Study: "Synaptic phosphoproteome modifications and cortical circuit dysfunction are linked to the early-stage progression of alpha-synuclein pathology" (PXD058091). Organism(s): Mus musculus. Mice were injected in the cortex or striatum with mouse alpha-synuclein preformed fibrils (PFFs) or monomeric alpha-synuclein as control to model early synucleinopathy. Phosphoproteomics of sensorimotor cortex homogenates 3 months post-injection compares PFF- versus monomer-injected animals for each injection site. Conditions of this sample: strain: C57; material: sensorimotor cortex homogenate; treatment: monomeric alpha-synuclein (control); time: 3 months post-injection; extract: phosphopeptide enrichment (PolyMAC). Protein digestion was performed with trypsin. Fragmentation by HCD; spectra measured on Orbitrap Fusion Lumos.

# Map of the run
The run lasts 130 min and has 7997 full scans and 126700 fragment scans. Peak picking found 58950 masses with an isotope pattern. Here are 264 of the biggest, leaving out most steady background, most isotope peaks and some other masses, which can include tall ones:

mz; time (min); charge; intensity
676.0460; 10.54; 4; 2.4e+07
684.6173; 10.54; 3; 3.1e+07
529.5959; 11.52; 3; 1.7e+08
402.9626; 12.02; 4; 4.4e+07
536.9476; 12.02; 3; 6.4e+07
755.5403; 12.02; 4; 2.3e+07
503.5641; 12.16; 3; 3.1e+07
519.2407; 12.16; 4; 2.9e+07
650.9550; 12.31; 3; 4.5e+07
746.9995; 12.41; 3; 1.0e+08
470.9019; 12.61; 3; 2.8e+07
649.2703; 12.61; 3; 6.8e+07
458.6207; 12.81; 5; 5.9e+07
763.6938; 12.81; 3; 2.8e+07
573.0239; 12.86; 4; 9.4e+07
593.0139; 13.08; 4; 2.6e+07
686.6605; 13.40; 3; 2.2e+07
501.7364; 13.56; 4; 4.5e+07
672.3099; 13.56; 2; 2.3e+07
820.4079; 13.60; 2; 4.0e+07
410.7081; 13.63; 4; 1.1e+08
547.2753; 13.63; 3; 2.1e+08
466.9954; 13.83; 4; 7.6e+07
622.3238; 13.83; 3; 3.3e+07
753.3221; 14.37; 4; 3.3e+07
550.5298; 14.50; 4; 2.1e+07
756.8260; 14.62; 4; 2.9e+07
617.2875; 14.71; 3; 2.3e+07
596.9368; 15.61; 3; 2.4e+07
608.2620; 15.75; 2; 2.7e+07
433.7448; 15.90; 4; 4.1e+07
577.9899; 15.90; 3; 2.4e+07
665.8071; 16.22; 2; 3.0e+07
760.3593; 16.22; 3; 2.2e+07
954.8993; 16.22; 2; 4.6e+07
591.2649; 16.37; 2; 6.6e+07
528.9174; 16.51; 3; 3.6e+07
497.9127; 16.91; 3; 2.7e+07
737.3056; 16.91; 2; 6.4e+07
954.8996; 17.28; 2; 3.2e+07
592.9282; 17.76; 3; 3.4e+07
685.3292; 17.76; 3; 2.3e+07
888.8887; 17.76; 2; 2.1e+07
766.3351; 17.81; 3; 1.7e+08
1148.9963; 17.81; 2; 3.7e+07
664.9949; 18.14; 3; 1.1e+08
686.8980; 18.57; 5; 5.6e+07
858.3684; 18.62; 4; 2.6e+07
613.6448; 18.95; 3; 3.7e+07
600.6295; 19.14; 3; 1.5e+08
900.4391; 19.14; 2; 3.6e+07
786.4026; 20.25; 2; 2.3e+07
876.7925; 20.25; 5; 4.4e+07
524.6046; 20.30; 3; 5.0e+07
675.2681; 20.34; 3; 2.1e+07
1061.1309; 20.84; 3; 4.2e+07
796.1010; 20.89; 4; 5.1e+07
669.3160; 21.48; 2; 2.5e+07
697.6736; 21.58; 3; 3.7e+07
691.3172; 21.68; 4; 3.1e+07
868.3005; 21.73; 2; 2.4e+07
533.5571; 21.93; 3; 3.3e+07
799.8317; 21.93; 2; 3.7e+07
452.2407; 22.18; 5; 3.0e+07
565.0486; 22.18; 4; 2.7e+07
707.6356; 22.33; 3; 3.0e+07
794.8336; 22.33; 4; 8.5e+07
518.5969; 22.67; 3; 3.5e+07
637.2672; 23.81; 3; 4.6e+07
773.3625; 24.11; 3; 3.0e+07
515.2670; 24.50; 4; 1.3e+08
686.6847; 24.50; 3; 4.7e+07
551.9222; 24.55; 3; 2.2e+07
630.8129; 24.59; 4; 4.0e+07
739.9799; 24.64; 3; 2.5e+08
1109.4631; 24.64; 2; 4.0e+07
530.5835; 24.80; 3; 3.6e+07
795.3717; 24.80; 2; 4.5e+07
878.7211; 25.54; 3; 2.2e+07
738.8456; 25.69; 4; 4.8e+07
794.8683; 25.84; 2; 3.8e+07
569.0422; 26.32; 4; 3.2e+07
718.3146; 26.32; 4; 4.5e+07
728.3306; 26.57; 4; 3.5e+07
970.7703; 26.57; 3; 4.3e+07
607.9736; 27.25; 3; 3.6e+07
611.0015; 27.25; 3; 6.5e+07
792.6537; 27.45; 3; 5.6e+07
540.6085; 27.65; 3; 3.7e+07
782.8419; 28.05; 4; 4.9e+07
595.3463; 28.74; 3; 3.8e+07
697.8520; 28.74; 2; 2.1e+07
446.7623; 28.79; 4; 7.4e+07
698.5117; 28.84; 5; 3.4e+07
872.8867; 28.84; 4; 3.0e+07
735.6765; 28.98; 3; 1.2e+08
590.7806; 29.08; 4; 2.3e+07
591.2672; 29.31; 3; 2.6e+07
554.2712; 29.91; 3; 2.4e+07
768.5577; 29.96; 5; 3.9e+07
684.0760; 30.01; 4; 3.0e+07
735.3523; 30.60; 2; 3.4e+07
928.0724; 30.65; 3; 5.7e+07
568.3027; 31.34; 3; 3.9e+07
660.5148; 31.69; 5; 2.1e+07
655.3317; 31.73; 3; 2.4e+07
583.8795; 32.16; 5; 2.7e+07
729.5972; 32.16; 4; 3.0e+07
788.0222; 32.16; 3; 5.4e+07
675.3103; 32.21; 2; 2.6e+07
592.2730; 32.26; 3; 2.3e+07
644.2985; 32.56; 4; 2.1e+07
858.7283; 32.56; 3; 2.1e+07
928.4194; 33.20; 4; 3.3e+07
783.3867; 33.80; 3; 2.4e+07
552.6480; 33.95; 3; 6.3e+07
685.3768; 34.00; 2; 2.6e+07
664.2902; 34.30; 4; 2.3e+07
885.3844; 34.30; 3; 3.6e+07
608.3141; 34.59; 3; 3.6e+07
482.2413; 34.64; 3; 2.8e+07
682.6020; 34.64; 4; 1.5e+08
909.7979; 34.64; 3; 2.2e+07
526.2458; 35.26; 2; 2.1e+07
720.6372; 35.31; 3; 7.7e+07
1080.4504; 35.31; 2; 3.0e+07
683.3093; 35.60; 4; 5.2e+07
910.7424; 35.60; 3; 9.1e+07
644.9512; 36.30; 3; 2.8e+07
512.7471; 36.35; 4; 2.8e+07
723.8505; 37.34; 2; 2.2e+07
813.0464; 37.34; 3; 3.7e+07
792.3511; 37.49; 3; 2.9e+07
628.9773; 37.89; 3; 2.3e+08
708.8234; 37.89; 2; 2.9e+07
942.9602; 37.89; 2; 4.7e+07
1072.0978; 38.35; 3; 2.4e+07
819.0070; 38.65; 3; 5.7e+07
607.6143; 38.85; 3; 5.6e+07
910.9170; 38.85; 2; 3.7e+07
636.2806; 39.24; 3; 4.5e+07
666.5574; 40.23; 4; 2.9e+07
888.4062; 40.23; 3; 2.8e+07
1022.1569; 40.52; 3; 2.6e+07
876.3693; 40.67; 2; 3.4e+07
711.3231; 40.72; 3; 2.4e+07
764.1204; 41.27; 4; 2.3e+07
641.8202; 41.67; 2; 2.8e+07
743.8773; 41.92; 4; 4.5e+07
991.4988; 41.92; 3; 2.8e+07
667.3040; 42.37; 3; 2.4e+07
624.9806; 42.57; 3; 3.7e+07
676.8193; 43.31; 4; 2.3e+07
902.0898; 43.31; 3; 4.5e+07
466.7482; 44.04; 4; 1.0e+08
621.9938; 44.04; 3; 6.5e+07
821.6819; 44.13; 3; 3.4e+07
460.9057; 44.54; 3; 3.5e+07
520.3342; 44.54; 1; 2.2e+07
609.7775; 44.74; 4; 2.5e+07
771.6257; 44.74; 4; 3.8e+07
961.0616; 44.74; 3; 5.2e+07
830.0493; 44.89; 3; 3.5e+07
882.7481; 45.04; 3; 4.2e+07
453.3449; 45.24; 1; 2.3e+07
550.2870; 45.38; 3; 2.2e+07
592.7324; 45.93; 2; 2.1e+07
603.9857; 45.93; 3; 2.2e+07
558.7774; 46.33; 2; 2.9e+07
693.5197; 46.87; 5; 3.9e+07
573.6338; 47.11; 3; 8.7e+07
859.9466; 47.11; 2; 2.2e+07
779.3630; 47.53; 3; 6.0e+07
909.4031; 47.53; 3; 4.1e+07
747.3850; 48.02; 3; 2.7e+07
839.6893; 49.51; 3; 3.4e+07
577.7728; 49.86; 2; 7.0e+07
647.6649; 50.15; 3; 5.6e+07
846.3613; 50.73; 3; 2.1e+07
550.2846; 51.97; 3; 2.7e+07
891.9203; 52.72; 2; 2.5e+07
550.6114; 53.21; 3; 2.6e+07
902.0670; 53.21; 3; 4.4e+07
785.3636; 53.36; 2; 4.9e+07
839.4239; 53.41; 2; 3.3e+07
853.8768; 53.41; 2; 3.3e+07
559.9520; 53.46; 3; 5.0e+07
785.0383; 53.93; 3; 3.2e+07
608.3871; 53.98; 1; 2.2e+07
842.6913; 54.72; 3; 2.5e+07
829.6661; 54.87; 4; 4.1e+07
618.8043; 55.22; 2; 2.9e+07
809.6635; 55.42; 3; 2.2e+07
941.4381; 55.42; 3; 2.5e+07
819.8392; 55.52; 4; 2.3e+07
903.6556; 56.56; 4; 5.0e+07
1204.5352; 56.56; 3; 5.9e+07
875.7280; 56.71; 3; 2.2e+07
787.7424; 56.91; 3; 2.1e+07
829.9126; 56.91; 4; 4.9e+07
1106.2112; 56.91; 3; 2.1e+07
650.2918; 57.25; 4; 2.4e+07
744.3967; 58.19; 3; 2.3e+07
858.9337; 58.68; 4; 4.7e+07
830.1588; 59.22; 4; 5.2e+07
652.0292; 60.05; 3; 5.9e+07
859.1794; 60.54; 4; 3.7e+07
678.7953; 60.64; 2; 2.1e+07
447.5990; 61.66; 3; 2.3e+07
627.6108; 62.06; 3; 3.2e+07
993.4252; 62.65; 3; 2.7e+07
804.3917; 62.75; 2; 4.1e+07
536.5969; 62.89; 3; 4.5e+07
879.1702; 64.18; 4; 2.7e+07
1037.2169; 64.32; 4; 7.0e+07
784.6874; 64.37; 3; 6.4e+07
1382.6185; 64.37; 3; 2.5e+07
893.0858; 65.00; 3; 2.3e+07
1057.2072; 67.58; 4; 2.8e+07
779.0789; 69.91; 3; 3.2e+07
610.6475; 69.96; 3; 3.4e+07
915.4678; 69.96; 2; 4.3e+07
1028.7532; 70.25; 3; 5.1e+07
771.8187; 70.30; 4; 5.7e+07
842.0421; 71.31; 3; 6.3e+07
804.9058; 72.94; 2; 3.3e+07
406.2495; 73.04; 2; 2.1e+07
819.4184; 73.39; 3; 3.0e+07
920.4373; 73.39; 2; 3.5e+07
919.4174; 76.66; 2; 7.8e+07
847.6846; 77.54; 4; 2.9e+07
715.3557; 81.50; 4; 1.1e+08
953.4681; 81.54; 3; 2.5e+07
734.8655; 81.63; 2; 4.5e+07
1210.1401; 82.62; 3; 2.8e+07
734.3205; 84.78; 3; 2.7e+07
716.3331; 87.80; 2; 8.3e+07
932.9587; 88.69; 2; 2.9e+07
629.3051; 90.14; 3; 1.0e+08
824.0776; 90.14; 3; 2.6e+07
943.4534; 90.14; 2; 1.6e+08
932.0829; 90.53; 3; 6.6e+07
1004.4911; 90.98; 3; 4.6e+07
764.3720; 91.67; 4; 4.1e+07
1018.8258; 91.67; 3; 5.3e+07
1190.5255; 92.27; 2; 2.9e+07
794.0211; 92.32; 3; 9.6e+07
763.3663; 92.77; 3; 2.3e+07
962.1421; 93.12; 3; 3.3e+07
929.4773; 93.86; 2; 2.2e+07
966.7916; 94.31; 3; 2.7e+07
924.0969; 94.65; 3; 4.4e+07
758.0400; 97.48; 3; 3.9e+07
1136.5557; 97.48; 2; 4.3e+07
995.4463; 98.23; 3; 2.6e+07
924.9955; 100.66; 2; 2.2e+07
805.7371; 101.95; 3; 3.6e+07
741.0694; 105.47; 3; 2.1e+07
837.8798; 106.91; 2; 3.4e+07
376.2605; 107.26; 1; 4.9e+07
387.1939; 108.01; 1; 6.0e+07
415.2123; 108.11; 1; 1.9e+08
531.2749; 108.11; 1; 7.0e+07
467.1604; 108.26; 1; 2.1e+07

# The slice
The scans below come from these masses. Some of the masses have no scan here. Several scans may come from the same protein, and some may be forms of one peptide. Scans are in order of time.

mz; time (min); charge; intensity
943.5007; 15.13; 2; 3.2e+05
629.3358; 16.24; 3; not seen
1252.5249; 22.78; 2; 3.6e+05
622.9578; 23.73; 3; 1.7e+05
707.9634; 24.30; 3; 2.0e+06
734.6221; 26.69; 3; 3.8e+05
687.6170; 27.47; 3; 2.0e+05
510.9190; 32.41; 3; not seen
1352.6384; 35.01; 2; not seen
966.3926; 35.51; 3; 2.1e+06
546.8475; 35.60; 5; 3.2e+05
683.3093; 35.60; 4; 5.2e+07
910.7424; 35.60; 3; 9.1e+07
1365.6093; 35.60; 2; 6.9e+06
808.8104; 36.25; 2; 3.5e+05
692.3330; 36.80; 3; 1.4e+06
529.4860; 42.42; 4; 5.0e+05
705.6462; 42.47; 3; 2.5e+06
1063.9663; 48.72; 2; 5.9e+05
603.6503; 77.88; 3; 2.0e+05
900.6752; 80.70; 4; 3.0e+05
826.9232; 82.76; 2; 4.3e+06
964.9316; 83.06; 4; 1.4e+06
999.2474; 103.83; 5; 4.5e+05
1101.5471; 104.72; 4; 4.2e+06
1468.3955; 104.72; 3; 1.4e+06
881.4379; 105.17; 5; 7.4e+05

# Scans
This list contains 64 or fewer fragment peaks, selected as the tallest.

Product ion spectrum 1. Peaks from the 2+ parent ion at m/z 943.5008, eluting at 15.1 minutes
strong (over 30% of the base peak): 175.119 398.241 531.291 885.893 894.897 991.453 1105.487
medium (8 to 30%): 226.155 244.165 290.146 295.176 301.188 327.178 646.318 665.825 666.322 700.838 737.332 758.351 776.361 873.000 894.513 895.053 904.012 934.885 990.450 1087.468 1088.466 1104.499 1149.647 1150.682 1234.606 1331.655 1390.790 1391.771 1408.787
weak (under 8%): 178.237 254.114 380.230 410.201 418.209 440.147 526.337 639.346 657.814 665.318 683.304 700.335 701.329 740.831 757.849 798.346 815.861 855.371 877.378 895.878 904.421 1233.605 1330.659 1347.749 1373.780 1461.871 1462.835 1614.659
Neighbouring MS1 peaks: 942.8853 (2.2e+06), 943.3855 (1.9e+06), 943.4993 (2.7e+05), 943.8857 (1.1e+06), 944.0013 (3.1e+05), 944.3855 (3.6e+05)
Sequences that fit:
* RTS(+79.97)PSKPSSAPALKPGPK: fair
* RT(+79.97)SPSKPSSAPALKPGPK: speculative
* RTSPS(+79.97)KPSSAPALKPGPK: speculative
The fragments leave the site open.
Ions assigned (top candidate):
- 244.165: y(2)
- 301.188: y(3)
- 398.241: y(4)
- 526.337: y(5)
- 1149.647: y(12)
- 1461.871: y(15)
- 737.332: b(6)
- 226.155: y(2)-H2O
- 380.230: y(4)-H2O
- 1347.749: y(14)-NH3
- 327.178: b(3)-H3PO4
- 639.346: b(6)-H3PO4
- 990.450: b(9)-H2O
- 1390.790: b(14)-H3PO4
- 894.513: p-H3PO4 2+

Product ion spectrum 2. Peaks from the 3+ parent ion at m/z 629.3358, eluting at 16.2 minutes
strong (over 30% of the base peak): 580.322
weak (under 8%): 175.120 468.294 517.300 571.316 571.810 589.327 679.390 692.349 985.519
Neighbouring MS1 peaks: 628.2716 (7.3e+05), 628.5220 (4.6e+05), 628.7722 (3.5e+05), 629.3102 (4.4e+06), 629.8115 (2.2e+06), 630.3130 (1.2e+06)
Sequences that fit: no reliable match

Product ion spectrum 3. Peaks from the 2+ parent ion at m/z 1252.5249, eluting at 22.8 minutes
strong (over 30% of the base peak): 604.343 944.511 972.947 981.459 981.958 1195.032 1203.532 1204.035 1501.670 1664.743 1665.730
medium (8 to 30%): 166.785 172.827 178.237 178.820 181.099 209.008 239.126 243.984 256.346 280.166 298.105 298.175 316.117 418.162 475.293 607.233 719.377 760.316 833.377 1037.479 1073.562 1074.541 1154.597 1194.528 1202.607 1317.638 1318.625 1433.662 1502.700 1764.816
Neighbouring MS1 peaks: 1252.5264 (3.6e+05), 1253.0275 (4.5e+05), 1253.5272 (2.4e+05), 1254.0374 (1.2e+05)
Sequences that fit:
* EGEEPTVYS(+79.97)DDEEPKDETARK: good
Ions assigned:
- 475.293: y(4)
- 604.343: y(5)
- 719.377: y(6)
- 944.511: y(8)
- 1073.562: y(9)
- 1202.607: y(10)
- 1317.638: y(11)
- 316.117: b(3)
- 1501.670: y(13)-H3PO4
- 1664.743: y(14)-H3PO4
- 981.459: y(17)-H3PO4 2+
- 298.105: b(3)-H2O
- 1203.532: p-H3PO4 2+
- 280.166: int(PTV-H2O)
- 298.175: int(PTV)
- 981.958: y(17)-H3PO4 2+ 13C
- 1204.035: p-H3PO4 2+ 13C

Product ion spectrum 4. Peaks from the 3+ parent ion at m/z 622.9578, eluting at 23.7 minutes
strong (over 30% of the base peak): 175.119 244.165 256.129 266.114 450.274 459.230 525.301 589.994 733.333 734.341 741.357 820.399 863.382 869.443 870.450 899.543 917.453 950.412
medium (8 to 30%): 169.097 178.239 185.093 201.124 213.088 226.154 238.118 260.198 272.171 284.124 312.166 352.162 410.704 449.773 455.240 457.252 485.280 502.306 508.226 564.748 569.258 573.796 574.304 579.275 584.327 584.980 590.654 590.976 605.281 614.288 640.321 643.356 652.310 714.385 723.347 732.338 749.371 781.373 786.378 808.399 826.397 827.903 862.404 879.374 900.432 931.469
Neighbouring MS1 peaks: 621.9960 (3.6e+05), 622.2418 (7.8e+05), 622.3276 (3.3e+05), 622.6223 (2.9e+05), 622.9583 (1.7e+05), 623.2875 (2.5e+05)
Sequences that fit:
* RNTT(+79.97)PTGAAPPAGMTSTR: tentative
* RNT(+79.97)TPTGAAPPAGMTSTR: speculative
* RNTTPT(+79.97)GAAPPAGMTSTR: speculative
The fragments leave the site open.
Ions assigned (top candidate):
- 175.119: y(1)
- 652.310: y(6)
- 723.347: y(7)
- 820.399: y(8)
- 410.704: y(8) 2+
- 917.453: y(9)
- 459.230: y(9) 2+
- 879.374: b(8)
- 950.412: b(9)
- 900.432: y(9)-NH3
- 455.240: b(4)-H3PO4
- 238.118: int(PTG-H2O)
- 256.129: int(PTG)

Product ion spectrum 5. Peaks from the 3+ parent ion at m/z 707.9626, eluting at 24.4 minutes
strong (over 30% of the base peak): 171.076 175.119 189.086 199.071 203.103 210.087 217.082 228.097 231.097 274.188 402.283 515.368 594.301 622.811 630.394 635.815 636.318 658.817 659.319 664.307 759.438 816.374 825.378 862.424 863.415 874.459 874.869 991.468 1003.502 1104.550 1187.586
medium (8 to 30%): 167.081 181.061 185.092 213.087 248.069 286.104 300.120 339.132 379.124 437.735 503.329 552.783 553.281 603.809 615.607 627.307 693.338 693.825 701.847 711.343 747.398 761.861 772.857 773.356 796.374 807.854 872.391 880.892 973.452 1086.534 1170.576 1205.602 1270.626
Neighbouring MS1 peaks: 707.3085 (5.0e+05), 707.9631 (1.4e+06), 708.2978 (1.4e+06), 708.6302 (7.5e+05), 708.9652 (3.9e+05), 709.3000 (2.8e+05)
Sequences that fit:
* GSTESC(+57.02)NT(+79.97)TTEDEDLKVR: tentative
* GSTES(+79.97)C(+57.02)NTTTEDEDLKVR: speculative
* GSTESC(+57.02)NTT(+79.97)TEDEDLKVR: speculative
The fragments leave the site open.
Ions assigned (top candidate):
- 175.119: y(1)
- 274.188: y(2)
- 402.283: y(3)
- 515.368: y(4)
- 630.394: y(5)
- 759.438: y(6)
- 874.459: y(7)
- 437.735: y(7) 2+
- 1003.502: y(8)
- 1104.550: y(9)
- 552.783: y(9) 2+
- 1205.602: y(10)
- 1086.534: y(9)-H2O
- 1187.586: y(10)-H2O
- 594.301: y(10)-H2O 2+
- 701.847: y(12)-H3PO4 2+
- 825.378: y(14)-H3PO4 2+
- 228.097: b(3)-H2O
- 553.281: y(9) 2+ 13C

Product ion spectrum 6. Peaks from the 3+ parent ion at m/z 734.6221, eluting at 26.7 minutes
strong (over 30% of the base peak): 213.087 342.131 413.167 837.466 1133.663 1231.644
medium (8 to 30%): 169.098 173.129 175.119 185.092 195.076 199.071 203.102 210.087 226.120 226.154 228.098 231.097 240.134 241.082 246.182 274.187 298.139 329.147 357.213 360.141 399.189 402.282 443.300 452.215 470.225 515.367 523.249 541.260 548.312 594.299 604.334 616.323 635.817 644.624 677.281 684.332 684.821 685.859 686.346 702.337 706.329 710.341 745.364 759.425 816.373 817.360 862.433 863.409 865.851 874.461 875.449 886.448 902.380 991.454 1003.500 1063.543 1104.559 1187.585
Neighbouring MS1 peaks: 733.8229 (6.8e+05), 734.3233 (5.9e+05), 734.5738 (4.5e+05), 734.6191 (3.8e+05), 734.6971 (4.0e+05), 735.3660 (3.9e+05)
Sequences that fit:
* GSTES(+79.97)C(+57.02)NTT(+79.97)TEDEDLKVR: speculative
* GS(+79.97)TESC(+57.02)NTT(+79.97)TEDEDLKVR: speculative
* GST(+79.97)ESC(+57.02)NTT(+79.97)TEDEDLKVR: speculative
* GSTESC(+57.02)NT(+79.97)T(+79.97)TEDEDLKVR: speculative
The fragments leave the site open.
Ions assigned (top candidate):
- 175.119: y(1)
- 274.187: y(2)
- 402.282: y(3)
- 515.367: y(4)
- 874.461: y(7)
- 1003.500: y(8)
- 1104.559: y(9)
- 1187.585: y(10)-H3PO4
- 594.299: y(10)-H3PO4 2+
- 228.098: b(3)-H2O

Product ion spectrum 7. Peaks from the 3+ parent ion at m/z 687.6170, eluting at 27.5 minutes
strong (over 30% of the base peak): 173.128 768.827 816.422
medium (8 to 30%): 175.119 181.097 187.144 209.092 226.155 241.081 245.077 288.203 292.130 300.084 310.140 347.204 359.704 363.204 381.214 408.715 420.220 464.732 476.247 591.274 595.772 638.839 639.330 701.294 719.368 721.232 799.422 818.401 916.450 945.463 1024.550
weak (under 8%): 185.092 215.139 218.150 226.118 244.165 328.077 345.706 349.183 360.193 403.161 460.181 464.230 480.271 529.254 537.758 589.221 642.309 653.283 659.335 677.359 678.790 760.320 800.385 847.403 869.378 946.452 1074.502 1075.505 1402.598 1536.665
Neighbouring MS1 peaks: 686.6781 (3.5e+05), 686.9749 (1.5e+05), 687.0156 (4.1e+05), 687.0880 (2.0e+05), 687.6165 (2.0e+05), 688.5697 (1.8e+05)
Sequences that fit:
* EPTVYS(+79.97)DDEEPKDETAR: firm
Ions assigned:
- 175.119: y(1)
- 347.204: y(3)
- 476.247: y(4)
- 591.274: y(5)
- 719.368: y(6)
- 816.422: y(7)
- 408.715: y(7) 2+
- 945.463: y(8)
- 1074.502: y(9)
- 537.758: y(9) 2+
- 464.230: y(8)-H2O 2+
- 768.827: y(13)-H3PO4 2+
- 209.092: b(2)-H2O
- 310.140: b(3)-H2O
- 226.155: int(PK)
- 245.077: int(DE)
- 642.309: int(PKDETA)
- 1075.505: y(9) 13C

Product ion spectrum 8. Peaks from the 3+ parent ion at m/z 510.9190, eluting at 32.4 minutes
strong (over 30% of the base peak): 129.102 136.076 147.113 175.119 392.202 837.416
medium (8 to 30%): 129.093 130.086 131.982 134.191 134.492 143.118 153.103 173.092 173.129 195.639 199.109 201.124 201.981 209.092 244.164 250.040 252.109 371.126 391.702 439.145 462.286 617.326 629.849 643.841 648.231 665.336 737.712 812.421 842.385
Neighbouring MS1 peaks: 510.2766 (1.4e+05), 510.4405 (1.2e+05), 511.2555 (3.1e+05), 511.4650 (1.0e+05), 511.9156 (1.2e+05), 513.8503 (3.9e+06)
Sequences that fit: no confident match

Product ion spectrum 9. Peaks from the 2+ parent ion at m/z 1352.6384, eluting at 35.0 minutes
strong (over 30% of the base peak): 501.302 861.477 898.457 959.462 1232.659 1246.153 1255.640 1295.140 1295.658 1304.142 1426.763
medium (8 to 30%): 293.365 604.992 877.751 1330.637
Sequences that fit:
* AAVGVTGNDITT(+79.97)PPNKEPPPS(+79.97)PEKK: tentative
* AAVGVT(+79.97)GNDITTPPNKEPPPS(+79.97)PEKK: speculative
The fragments leave the site open.
Ions assigned (top candidate):
- 501.302: y(4)
- 959.462: y(8)
- 1330.637: y(11)
- 898.457: b(10)
- 861.477: y(8)-H3PO4
- 1232.659: y(11)-H3PO4
- 1426.763: y(13)-H3PO4

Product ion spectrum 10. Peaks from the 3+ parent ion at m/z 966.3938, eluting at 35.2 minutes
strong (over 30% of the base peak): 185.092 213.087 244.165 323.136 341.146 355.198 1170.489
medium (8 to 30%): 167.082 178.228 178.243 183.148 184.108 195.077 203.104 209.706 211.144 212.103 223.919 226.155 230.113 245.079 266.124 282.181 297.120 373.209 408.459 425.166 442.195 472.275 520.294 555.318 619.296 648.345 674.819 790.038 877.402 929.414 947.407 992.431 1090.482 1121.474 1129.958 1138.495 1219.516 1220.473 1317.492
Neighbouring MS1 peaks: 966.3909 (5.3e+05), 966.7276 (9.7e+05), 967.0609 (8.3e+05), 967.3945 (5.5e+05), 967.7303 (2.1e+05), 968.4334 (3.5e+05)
Sequences that fit:
* ETQTPLATHQS(+79.97)EEDEEDEEM(+15.99)VEPK: tentative
* ETQTPLAT(+79.97)HQSEEDEEDEEM(+15.99)VEPK: speculative
* ETQT(+79.97)PLATHQSEEDEEDEEM(+15.99)VEPK: speculative
* ET(+79.97)QTPLATHQSEEDEEDEEM(+15.99)VEPK: speculative
The fragments leave the site open.
Ions assigned (top candidate):
- 244.165: y(2)
- 373.209: y(3)
- 472.275: y(4)
- 877.402: y(7)
- 992.431: y(8)
- 1121.474: y(9)
- 226.155: y(2)-H2O
- 355.198: y(3)-H2O
- 555.318: y(5)-CH4SO
- 1170.489: y(20)-H3PO4 2+
- 213.087: b(2)-H2O
- 341.146: b(3)-H2O
- 442.195: b(4)-H2O
- 203.104: a(2)
- 183.148: int(PL-CO)
- 211.144: int(PL)
- 212.103: int(TQ-H2O)
- 230.113: int(TQ)
- 245.079: int(ED)
- 266.124: int(HQ)
- 282.181: int(PLA)
- 648.345: int(PLATHQ)

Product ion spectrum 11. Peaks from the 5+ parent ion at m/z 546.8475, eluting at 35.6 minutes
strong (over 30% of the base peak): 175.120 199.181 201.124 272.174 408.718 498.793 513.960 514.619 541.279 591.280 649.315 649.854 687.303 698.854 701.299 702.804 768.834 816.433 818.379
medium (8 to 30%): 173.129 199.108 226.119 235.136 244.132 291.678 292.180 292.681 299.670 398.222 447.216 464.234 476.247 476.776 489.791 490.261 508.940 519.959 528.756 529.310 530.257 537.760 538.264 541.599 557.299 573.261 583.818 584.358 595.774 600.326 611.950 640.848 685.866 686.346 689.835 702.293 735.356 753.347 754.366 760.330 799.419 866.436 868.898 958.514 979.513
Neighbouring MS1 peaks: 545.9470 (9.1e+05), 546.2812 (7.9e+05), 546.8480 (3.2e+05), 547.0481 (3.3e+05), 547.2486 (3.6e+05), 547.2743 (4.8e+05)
Compared with scan 7, the neutral mass is about 669.37 Da heavier. Recurring here: scan 7's y(1), y(4), y(5), y(7), y(7) 2+ and y(9) 2+.
Sequences that fit:
* LLKEGEEPTVYS(+79.97)DDEEPKDETAR: good
Ions assigned:
- 175.120: y(1)
- 476.247: y(4)
- 591.280: y(5)
- 816.433: y(7)
- 408.718: y(7) 2+
- 537.760: y(9) 2+
- 799.419: b(7)
- 573.261: y(5)-H2O
- 464.234: y(8)-H2O 2+
- 528.756: y(9)-H2O 2+
- 687.303: y(12)-H3PO4 2+
- 768.834: y(13)-H3PO4 2+
- 818.379: y(14)-H3PO4 2+
- 868.898: y(15)-H3PO4 2+
- 979.513: b(9)-H2O
- 490.261: b(9)-H2O 2+
- 199.181: a(2)
- 538.264: y(9) 2+ 13C

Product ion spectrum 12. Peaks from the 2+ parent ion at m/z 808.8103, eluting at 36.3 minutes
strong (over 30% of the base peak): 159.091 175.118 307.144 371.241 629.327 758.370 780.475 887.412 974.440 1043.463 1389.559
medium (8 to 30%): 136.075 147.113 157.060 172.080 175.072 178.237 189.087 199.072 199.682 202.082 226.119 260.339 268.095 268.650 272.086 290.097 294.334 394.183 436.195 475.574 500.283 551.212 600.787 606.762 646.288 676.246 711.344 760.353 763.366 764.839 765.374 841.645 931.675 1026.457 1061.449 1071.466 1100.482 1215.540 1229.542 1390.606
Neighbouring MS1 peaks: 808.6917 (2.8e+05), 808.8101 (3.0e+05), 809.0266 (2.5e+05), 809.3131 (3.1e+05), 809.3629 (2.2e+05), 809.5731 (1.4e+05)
Sequences that fit:
* SSDWS(+79.97)SEEEEPVR: firm
Ions assigned:
- 175.118: y(1)
- 371.241: y(3)
- 500.283: y(4)
- 629.327: y(5)
- 758.370: y(6)
- 887.412: y(7)
- 974.440: y(8)
- 175.072: b(2)
- 290.097: b(3)
- 1043.463: y(9)-H3PO4
- 1229.542: y(10)-H3PO4
- 157.060: b(2)-H2O
- 272.086: b(3)-H2O
- 159.091: imm(W)

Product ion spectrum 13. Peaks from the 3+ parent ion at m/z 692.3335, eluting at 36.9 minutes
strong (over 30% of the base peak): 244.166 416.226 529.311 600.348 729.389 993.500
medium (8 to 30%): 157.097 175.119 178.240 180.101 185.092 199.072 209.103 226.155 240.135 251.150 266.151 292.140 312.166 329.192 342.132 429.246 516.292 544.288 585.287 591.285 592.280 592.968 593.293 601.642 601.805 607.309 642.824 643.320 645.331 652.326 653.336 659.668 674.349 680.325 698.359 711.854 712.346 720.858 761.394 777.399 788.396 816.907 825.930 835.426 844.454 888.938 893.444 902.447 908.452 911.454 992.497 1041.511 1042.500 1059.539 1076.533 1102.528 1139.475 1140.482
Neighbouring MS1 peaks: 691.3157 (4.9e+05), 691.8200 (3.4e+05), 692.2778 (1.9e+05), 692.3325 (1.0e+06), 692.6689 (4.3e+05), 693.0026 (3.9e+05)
Sequences that fit:
* GVTS(+79.97)PLHTDTEKEAISPGR: fair
* GVT(+79.97)SPLHTDTEKEAISPGR: speculative
The fragments leave the site open.
Ions assigned (top candidate):
- 175.119: y(1)
- 329.192: y(3)
- 416.226: y(4)
- 529.311: y(5)
- 600.348: y(6)
- 729.389: y(7)
- 429.246: y(8) 2+
- 544.288: y(10) 2+
- 601.805: y(11) 2+
- 652.326: y(12) 2+
- 720.858: y(13) 2+
- 777.399: y(14) 2+
- 825.930: y(15) 2+
- 157.097: b(2)
- 312.166: y(3)-NH3
- 593.293: y(11)-NH3 2+
- 643.320: y(12)-H2O 2+
- 711.854: y(13)-H2O 2+
- 712.346: y(13)-NH3 2+
- 240.135: b(3)-H2O
- 659.668: p-H3PO4 3+
- 185.092: int(SP)
- 251.150: int(LH)

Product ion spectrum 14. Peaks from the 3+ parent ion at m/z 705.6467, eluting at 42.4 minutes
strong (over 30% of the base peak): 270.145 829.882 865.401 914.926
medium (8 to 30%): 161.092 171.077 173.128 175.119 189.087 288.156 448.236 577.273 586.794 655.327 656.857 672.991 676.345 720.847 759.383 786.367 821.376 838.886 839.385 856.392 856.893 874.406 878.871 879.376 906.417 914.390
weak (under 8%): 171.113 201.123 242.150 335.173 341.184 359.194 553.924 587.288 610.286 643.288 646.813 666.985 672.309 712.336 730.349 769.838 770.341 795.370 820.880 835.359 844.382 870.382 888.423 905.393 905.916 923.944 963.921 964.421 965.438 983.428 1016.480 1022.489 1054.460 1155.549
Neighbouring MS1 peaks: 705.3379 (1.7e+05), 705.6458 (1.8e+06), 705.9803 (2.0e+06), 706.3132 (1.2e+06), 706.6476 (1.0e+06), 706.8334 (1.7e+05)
Sequences that fit:
* STVASMMHRQET(+79.97)VEC(+57.02)LR: firm
Ions assigned:
- 175.119: y(1)
- 448.236: y(3)
- 676.345: y(5)
- 835.359: y(12) 2+
- 878.871: y(13) 2+
- 914.390: y(14) 2+
- 963.921: y(15) 2+
- 189.087: b(2)
- 288.156: b(3)
- 359.194: b(4)
- 577.273: b(6)
- 769.838: b(13) 2+
- 759.383: y(6)-H3PO4
- 888.423: y(7)-H3PO4
- 1016.480: y(8)-H3PO4
- 586.794: y(9)-H3PO4 2+
- 655.327: y(10)-H3PO4 2+
- 786.367: y(12)-H3PO4 2+
- 829.882: y(13)-H3PO4 2+
- 865.401: y(14)-H3PO4 2+
- 905.393: y(14)-H2O 2+
- 914.926: y(15)-H3PO4 2+
- 171.077: b(2)-H2O
- 270.145: b(3)-H2O
- 341.184: b(4)-H2O
- 720.847: b(13)-H3PO4 2+
- 161.092: a(2)
- 672.991: p-H3PO4 3+
- 171.113: int(VA)
- 173.128: int(TV-CO)
- 201.123: int(TV)
- 770.341: b(13) 2+ 13C
- 879.376: y(13) 2+ 13C
- 964.421: y(15) 2+ 13C

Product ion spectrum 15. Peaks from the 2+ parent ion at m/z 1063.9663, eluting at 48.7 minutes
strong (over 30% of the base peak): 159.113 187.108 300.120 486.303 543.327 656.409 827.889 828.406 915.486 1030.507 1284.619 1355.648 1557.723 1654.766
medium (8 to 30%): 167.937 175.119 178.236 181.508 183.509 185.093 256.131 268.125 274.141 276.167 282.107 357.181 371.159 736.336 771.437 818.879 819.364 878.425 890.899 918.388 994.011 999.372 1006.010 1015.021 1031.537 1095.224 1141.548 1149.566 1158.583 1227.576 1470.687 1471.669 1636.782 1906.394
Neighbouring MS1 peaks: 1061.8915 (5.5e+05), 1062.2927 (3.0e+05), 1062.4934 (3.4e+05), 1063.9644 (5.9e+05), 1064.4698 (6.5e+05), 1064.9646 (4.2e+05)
Sequences that fit:
* SVSTPSDAGS(+79.97)QDSGDLGPLTR: firm
Ions assigned:
- 175.119: y(1)
- 276.167: y(2)
- 486.303: y(4)
- 543.327: y(5)
- 656.409: y(6)
- 771.437: y(7)
- 915.486: y(9)
- 1030.507: y(10)
- 1158.583: y(11)
- 187.108: b(2)
- 274.141: b(3)
- 1141.548: y(11)-NH3
- 1284.619: y(13)-H3PO4
- 1355.648: y(14)-H3PO4
- 1470.687: y(15)-H3PO4
- 1557.723: y(16)-H3PO4
- 1654.766: y(17)-H3PO4
- 827.889: y(17)-H3PO4 2+
- 918.388: y(18)-H2O 2+
- 256.131: b(3)-H2O
- 357.181: b(4)-H2O
- 159.113: a(2)
- 185.093: int(PS)
- 282.107: int(PSD-H2O)
- 300.120: int(PSD)
- 371.159: int(PSDA)

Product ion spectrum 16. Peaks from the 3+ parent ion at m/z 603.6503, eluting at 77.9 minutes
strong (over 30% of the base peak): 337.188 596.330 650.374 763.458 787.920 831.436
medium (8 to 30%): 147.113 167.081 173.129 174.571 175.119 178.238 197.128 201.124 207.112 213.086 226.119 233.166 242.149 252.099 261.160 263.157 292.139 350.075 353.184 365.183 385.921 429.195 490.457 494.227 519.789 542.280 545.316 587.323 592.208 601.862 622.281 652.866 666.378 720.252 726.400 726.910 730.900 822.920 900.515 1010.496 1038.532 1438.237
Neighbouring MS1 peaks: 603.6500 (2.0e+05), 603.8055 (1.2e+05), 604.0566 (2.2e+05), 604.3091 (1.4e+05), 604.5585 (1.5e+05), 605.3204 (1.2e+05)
Sequences that fit:
* FSNEEIAMATVTALRR: good
Ions assigned:
- 175.119: y(1)
- 545.316: y(10) 2+
- 601.862: y(11) 2+
- 666.378: y(12) 2+
- 730.900: y(13) 2+
- 787.920: y(14) 2+
- 831.436: y(15) 2+
- 822.920: y(15)-NH3 2+
- 207.112: a(2)

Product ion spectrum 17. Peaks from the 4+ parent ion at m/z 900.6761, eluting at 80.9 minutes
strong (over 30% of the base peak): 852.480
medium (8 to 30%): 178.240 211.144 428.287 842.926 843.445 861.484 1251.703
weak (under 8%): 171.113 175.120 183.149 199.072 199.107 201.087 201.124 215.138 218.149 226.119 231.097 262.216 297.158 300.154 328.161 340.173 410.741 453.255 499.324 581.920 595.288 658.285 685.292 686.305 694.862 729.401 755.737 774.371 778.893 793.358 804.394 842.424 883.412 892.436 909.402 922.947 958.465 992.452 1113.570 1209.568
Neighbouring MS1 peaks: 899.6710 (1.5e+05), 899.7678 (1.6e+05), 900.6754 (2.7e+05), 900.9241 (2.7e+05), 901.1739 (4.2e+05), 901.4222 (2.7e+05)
Sequences that fit:
* VAEFNNVTPLSEEEVTSVKDMS(+79.97)PSAETEAPLAK: fair
* VAEFNNVT(+79.97)PLSEEEVTSVKDMSPSAETEAPLAK: speculative
The fragments leave the site open.
Ions assigned (top candidate):
- 218.149: y(2)
- 428.287: y(4)
- 499.324: y(5)
- 729.401: y(7)
- 1113.570: y(11)
- 171.113: b(2)
- 300.154: b(3)
- 774.371: b(7)
- 201.124: y(2)-NH3
- 778.893: y(15)-H3PO4 2+
- 658.285: b(6)-NH3

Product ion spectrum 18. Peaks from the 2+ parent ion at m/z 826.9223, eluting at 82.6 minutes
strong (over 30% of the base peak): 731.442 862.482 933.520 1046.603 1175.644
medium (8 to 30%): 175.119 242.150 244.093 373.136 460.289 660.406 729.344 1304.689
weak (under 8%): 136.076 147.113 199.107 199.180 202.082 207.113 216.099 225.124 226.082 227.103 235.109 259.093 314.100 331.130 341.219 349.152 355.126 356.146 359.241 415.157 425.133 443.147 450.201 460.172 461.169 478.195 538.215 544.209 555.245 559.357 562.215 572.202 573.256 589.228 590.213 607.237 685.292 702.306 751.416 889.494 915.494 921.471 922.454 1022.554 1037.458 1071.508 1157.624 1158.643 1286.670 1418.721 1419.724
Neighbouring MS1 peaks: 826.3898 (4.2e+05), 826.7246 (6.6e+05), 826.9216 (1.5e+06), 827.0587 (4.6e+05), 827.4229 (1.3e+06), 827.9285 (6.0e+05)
Sequences that fit:
* FSNEEIAMATVTALR: firm
Ions assigned:
- 175.119: y(1)
- 359.241: y(3)
- 460.289: y(4)
- 559.357: y(5)
- 660.406: y(6)
- 731.442: y(7)
- 862.482: y(8)
- 933.520: y(9)
- 1046.603: y(10)
- 1175.644: y(11)
- 1304.689: y(12)
- 1418.721: y(13)
- 235.109: b(2)
- 349.152: b(3)
- 478.195: b(4)
- 607.237: b(5)
- 1157.624: y(11)-H2O
- 1286.670: y(12)-H2O
- 461.169: b(4)-NH3
- 589.228: b(5)-H2O
- 590.213: b(5)-NH3
- 702.306: b(6)-H2O
- 207.113: a(2)
- 450.201: a(4)
- 202.082: int(SN)
- 216.099: int(NE-CO)
- 226.082: int(NE-H2O)
- 244.093: int(NE)
- 259.093: int(EE)
- 355.126: int(NEE-H2O)
- 373.136: int(NEE)
- 1419.724: y(13) 13C

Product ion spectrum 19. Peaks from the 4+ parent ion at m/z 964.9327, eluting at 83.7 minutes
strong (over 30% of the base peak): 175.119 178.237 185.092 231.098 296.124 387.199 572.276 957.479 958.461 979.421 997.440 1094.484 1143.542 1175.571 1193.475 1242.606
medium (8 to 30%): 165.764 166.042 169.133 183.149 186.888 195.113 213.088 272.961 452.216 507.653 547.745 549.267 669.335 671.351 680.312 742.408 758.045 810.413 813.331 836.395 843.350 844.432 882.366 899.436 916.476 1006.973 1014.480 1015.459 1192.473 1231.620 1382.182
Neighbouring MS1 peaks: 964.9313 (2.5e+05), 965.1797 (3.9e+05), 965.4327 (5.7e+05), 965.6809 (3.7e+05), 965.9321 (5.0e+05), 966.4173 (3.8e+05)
Sequences that fit:
* VGGAKPAGGDFGEVLNSTANATSTMTTEPPPEQMTES(+79.97)P: tentative
Ions assigned:
- 1192.473: y(10)
- 810.413: b(10)
- 957.479: b(11)
- 1143.542: b(13)
- 572.276: b(13) 2+
- 1242.606: b(14)
- 185.092: y(2)-H3PO4
- 997.440: y(9)-H3PO4
- 1094.484: y(10)-H3PO4
- 669.335: b(15)-H2O 2+
- 452.216: int(PPEQ)
- 549.267: int(PPPEQ)
- 680.312: int(PPPEQM)
- 1193.475: y(10) 13C

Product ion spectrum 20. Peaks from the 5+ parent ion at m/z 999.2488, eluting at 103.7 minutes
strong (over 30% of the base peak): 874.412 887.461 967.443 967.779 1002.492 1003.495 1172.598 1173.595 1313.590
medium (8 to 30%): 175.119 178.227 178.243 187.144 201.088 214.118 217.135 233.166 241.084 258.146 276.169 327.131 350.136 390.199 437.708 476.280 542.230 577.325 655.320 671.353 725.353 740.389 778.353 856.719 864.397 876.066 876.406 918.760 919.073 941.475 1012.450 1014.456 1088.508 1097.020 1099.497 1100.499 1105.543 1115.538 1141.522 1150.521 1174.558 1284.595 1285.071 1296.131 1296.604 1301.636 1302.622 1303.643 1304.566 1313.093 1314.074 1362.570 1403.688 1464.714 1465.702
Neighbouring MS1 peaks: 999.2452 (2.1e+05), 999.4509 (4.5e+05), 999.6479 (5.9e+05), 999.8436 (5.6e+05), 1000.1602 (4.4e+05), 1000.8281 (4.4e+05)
Sequences that fit: unassigned

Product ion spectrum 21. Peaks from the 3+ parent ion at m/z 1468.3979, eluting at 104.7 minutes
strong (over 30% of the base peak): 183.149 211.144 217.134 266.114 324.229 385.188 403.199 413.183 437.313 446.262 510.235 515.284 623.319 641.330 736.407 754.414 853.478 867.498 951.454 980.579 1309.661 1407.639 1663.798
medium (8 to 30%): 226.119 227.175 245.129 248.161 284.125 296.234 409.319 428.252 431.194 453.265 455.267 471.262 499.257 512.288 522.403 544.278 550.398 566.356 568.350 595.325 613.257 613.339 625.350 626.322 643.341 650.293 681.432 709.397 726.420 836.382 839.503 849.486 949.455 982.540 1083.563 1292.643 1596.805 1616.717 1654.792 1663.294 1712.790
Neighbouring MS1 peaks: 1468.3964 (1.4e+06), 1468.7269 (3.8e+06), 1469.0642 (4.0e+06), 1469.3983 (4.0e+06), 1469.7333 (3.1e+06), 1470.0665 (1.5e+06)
Sequences that fit:
* EGPFPLILLPQFGGYWIEGTNHEISSLPETEPLQS(+79.97)PTTK: good
Ions assigned:
- 248.161: y(2)
- 446.262: y(4)
- 613.257: y(5)
- 951.454: y(8)
- 1407.639: y(12)
- 284.125: b(3)
- 431.194: b(4)
- 641.330: b(6)
- 754.414: b(7)
- 867.498: b(8)
- 980.579: b(9)
- 428.252: y(4)-H2O
- 515.284: y(5)-H3PO4
- 643.341: y(6)-H3PO4
- 836.382: y(7)-H2O
- 853.478: y(8)-H3PO4
- 1083.563: y(10)-H3PO4
- 1309.661: y(12)-H3PO4
- 1596.805: y(15)-H3PO4
- 1663.294: y(30)-H3PO4 2+
- 266.114: b(3)-H2O
- 413.183: b(4)-H2O
- 510.235: b(5)-H2O
- 623.319: b(6)-H2O
- 736.407: b(7)-H2O
- 849.486: b(8)-H2O
- 403.199: a(4)
- 613.339: a(6)
- 726.420: a(7)
- 839.503: a(8)
- 183.149: int(PL-CO)
- 211.144: int(PL)
- 217.134: int(PF-CO)
- 226.119: int(PQ)
- 227.175: int(LI)
- 245.129: int(PF)
- 324.229: int(PLI)
- 437.313: int(PLIL)
- 455.267: int(PFPL)
- 550.398: int(PLILL)
- 568.350: int(PFPLI)
- 650.293: int(PQFGGY)
- 681.432: int(PFPLIL)

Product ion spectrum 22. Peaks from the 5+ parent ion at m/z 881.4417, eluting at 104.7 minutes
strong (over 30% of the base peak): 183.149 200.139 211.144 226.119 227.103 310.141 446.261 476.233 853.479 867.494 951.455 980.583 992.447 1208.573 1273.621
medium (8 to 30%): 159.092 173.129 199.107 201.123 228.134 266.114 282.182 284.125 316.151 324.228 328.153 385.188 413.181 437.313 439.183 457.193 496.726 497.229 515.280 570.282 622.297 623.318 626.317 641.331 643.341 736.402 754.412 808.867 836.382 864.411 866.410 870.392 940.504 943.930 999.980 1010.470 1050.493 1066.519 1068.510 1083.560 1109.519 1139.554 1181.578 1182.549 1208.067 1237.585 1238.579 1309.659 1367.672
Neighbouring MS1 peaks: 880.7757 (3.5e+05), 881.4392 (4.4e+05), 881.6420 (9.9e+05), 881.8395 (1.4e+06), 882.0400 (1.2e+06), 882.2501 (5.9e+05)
The same neutral mass as scan 21, in a different charge state and at about the same time. Recurring here: that scan's b(3), b(6), b(7), b(8), b(9), y(4) and y(8).
Sequences that fit:
* EGPFPLILLPQFGGYWIEGTNHEISSLPETEPLQS(+79.97)PTTK: good
Ions assigned:
- 446.261: y(4)
- 951.455: y(8)
- 476.233: y(8) 2+
- 1109.519: y(29) 3+
- 284.125: b(3)
- 641.331: b(6)
- 754.412: b(7)
- 867.494: b(8)
- 980.583: b(9)
- 515.280: y(5)-H3PO4
- 643.341: y(6)-H3PO4
- 836.382: y(7)-H2O
- 853.479: y(8)-H3PO4
- 1083.560: y(10)-H3PO4
- 1309.659: y(12)-H3PO4
- 266.114: b(3)-H2O
- 413.181: b(4)-H2O
- 623.318: b(6)-H2O
- 736.402: b(7)-H2O
- 310.141: int(PET-H2O)
- 324.228: int(PLI)
- 328.153: int(PET)
- 437.313: int(PLIL)
- 457.193: int(PETE)
- 159.092: imm(W)

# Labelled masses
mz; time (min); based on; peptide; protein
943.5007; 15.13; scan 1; RTS(+79.97)PSKPSSAPALKPGPK (site uncertain); Map4
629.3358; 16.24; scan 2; no label; -
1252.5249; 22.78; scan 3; EGEEPTVYS(+79.97)DDEEPKDETARK; Pgrmc1
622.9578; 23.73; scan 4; RNTT(+79.97)PTGAAPPAGMTSTR (site uncertain); Map4
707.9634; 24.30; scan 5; GSTESC(+57.02)NT(+79.97)TTEDEDLKVR (site uncertain); Camk2g
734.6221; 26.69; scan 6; GSTES(+79.97)C(+57.02)NTT(+79.97)TEDEDLKVR (only a guess); Camk2g, if the peptide is right
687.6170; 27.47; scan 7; EPTVYS(+79.97)DDEEPKDETAR; Pgrmc1
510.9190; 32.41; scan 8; no label; -
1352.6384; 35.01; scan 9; AAVGVTGNDITT(+79.97)PPNKEPPPS(+79.97)PEKK (only a guess); Map4, if the peptide is right
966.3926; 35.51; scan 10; ETQTPLATHQS(+79.97)EEDEEDEEM(+15.99)VEPK (site uncertain); Dync1i1
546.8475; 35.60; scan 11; LLKEGEEPTVYS(+79.97)DDEEPKDETAR; Pgrmc1
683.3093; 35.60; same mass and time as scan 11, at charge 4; LLKEGEEPTVYS(+79.97)DDEEPKDETAR; Pgrmc1
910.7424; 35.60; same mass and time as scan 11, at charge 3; LLKEGEEPTVYS(+79.97)DDEEPKDETAR; Pgrmc1
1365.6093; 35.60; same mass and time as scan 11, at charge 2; LLKEGEEPTVYS(+79.97)DDEEPKDETAR; Pgrmc1
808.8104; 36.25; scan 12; SSDWS(+79.97)SEEEEPVR; Atl1
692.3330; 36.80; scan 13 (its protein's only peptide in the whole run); GVTS(+79.97)PLHTDTEKEAISPGR (site uncertain); Nhsl2 (rests on one peptide)
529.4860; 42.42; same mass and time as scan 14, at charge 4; STVASMMHRQET(+79.97)VEC(+57.02)LR; Camk2g
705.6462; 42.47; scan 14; STVASMMHRQET(+79.97)VEC(+57.02)LR; Camk2g
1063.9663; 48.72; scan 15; SVSTPSDAGS(+79.97)QDSGDLGPLTR; Dync1i1
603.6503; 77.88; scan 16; FSNEEIAMATVTALRR; Aldoa
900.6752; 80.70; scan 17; VAEFNNVTPLSEEEVTSVKDMS(+79.97)PSAETEAPLAK (uncertain); Map4, if the peptide is right
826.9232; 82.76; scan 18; FSNEEIAMATVTALR; Aldoa
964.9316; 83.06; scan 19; VGGAKPAGGDFGEVLNSTANATSTMTTEPPPEQMTES(+79.97)P (uncertain); Tpd52 (or a close relative), if the peptide is right
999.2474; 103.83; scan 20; no label; -
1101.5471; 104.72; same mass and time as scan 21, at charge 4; EGPFPLILLPQFGGYWIEGTNHEISSLPETEPLQS(+79.97)PTTK; Rap1gap
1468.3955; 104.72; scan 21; EGPFPLILLPQFGGYWIEGTNHEISSLPETEPLQS(+79.97)PTTK; Rap1gap
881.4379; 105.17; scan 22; EGPFPLILLPQFGGYWIEGTNHEISSLPETEPLQS(+79.97)PTTK; Rap1gap

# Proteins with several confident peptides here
- Scans 1 and 4: 2 peptides of Microtubule-associated protein 4 (Map4, P27546). These scans cover residues 758-775 and 844-861 of its 1125 residues. Scans 9 and 17 may belong here too.
- Scans 3, 7 and 11: 3 peptides of Membrane-associated progesterone receptor component 1 (Pgrmc1, O55022). These scans cover residues 170-193 of its 195 residues.
- Scans 5 and 14: 2 peptides of Calcium/calmodulin-dependent protein kinase type II subunit gamma (Camk2g, Q923T9). These scans cover residues 276-292 and 380-397 of its 529 residues. Scan 6 may belong here too.
- Scans 10 and 15: 2 peptides of Cytoplasmic dynein 1 intermediate chain 1 (Dync1i1, O88485). These scans cover residues 85-105 and 152-175 of its 628 residues.
- Scans 16 and 18: 2 peptides of Fructose-bisphosphate aldolase A (Aldoa, P05064). These scans cover residues 244-259 of its 364 residues.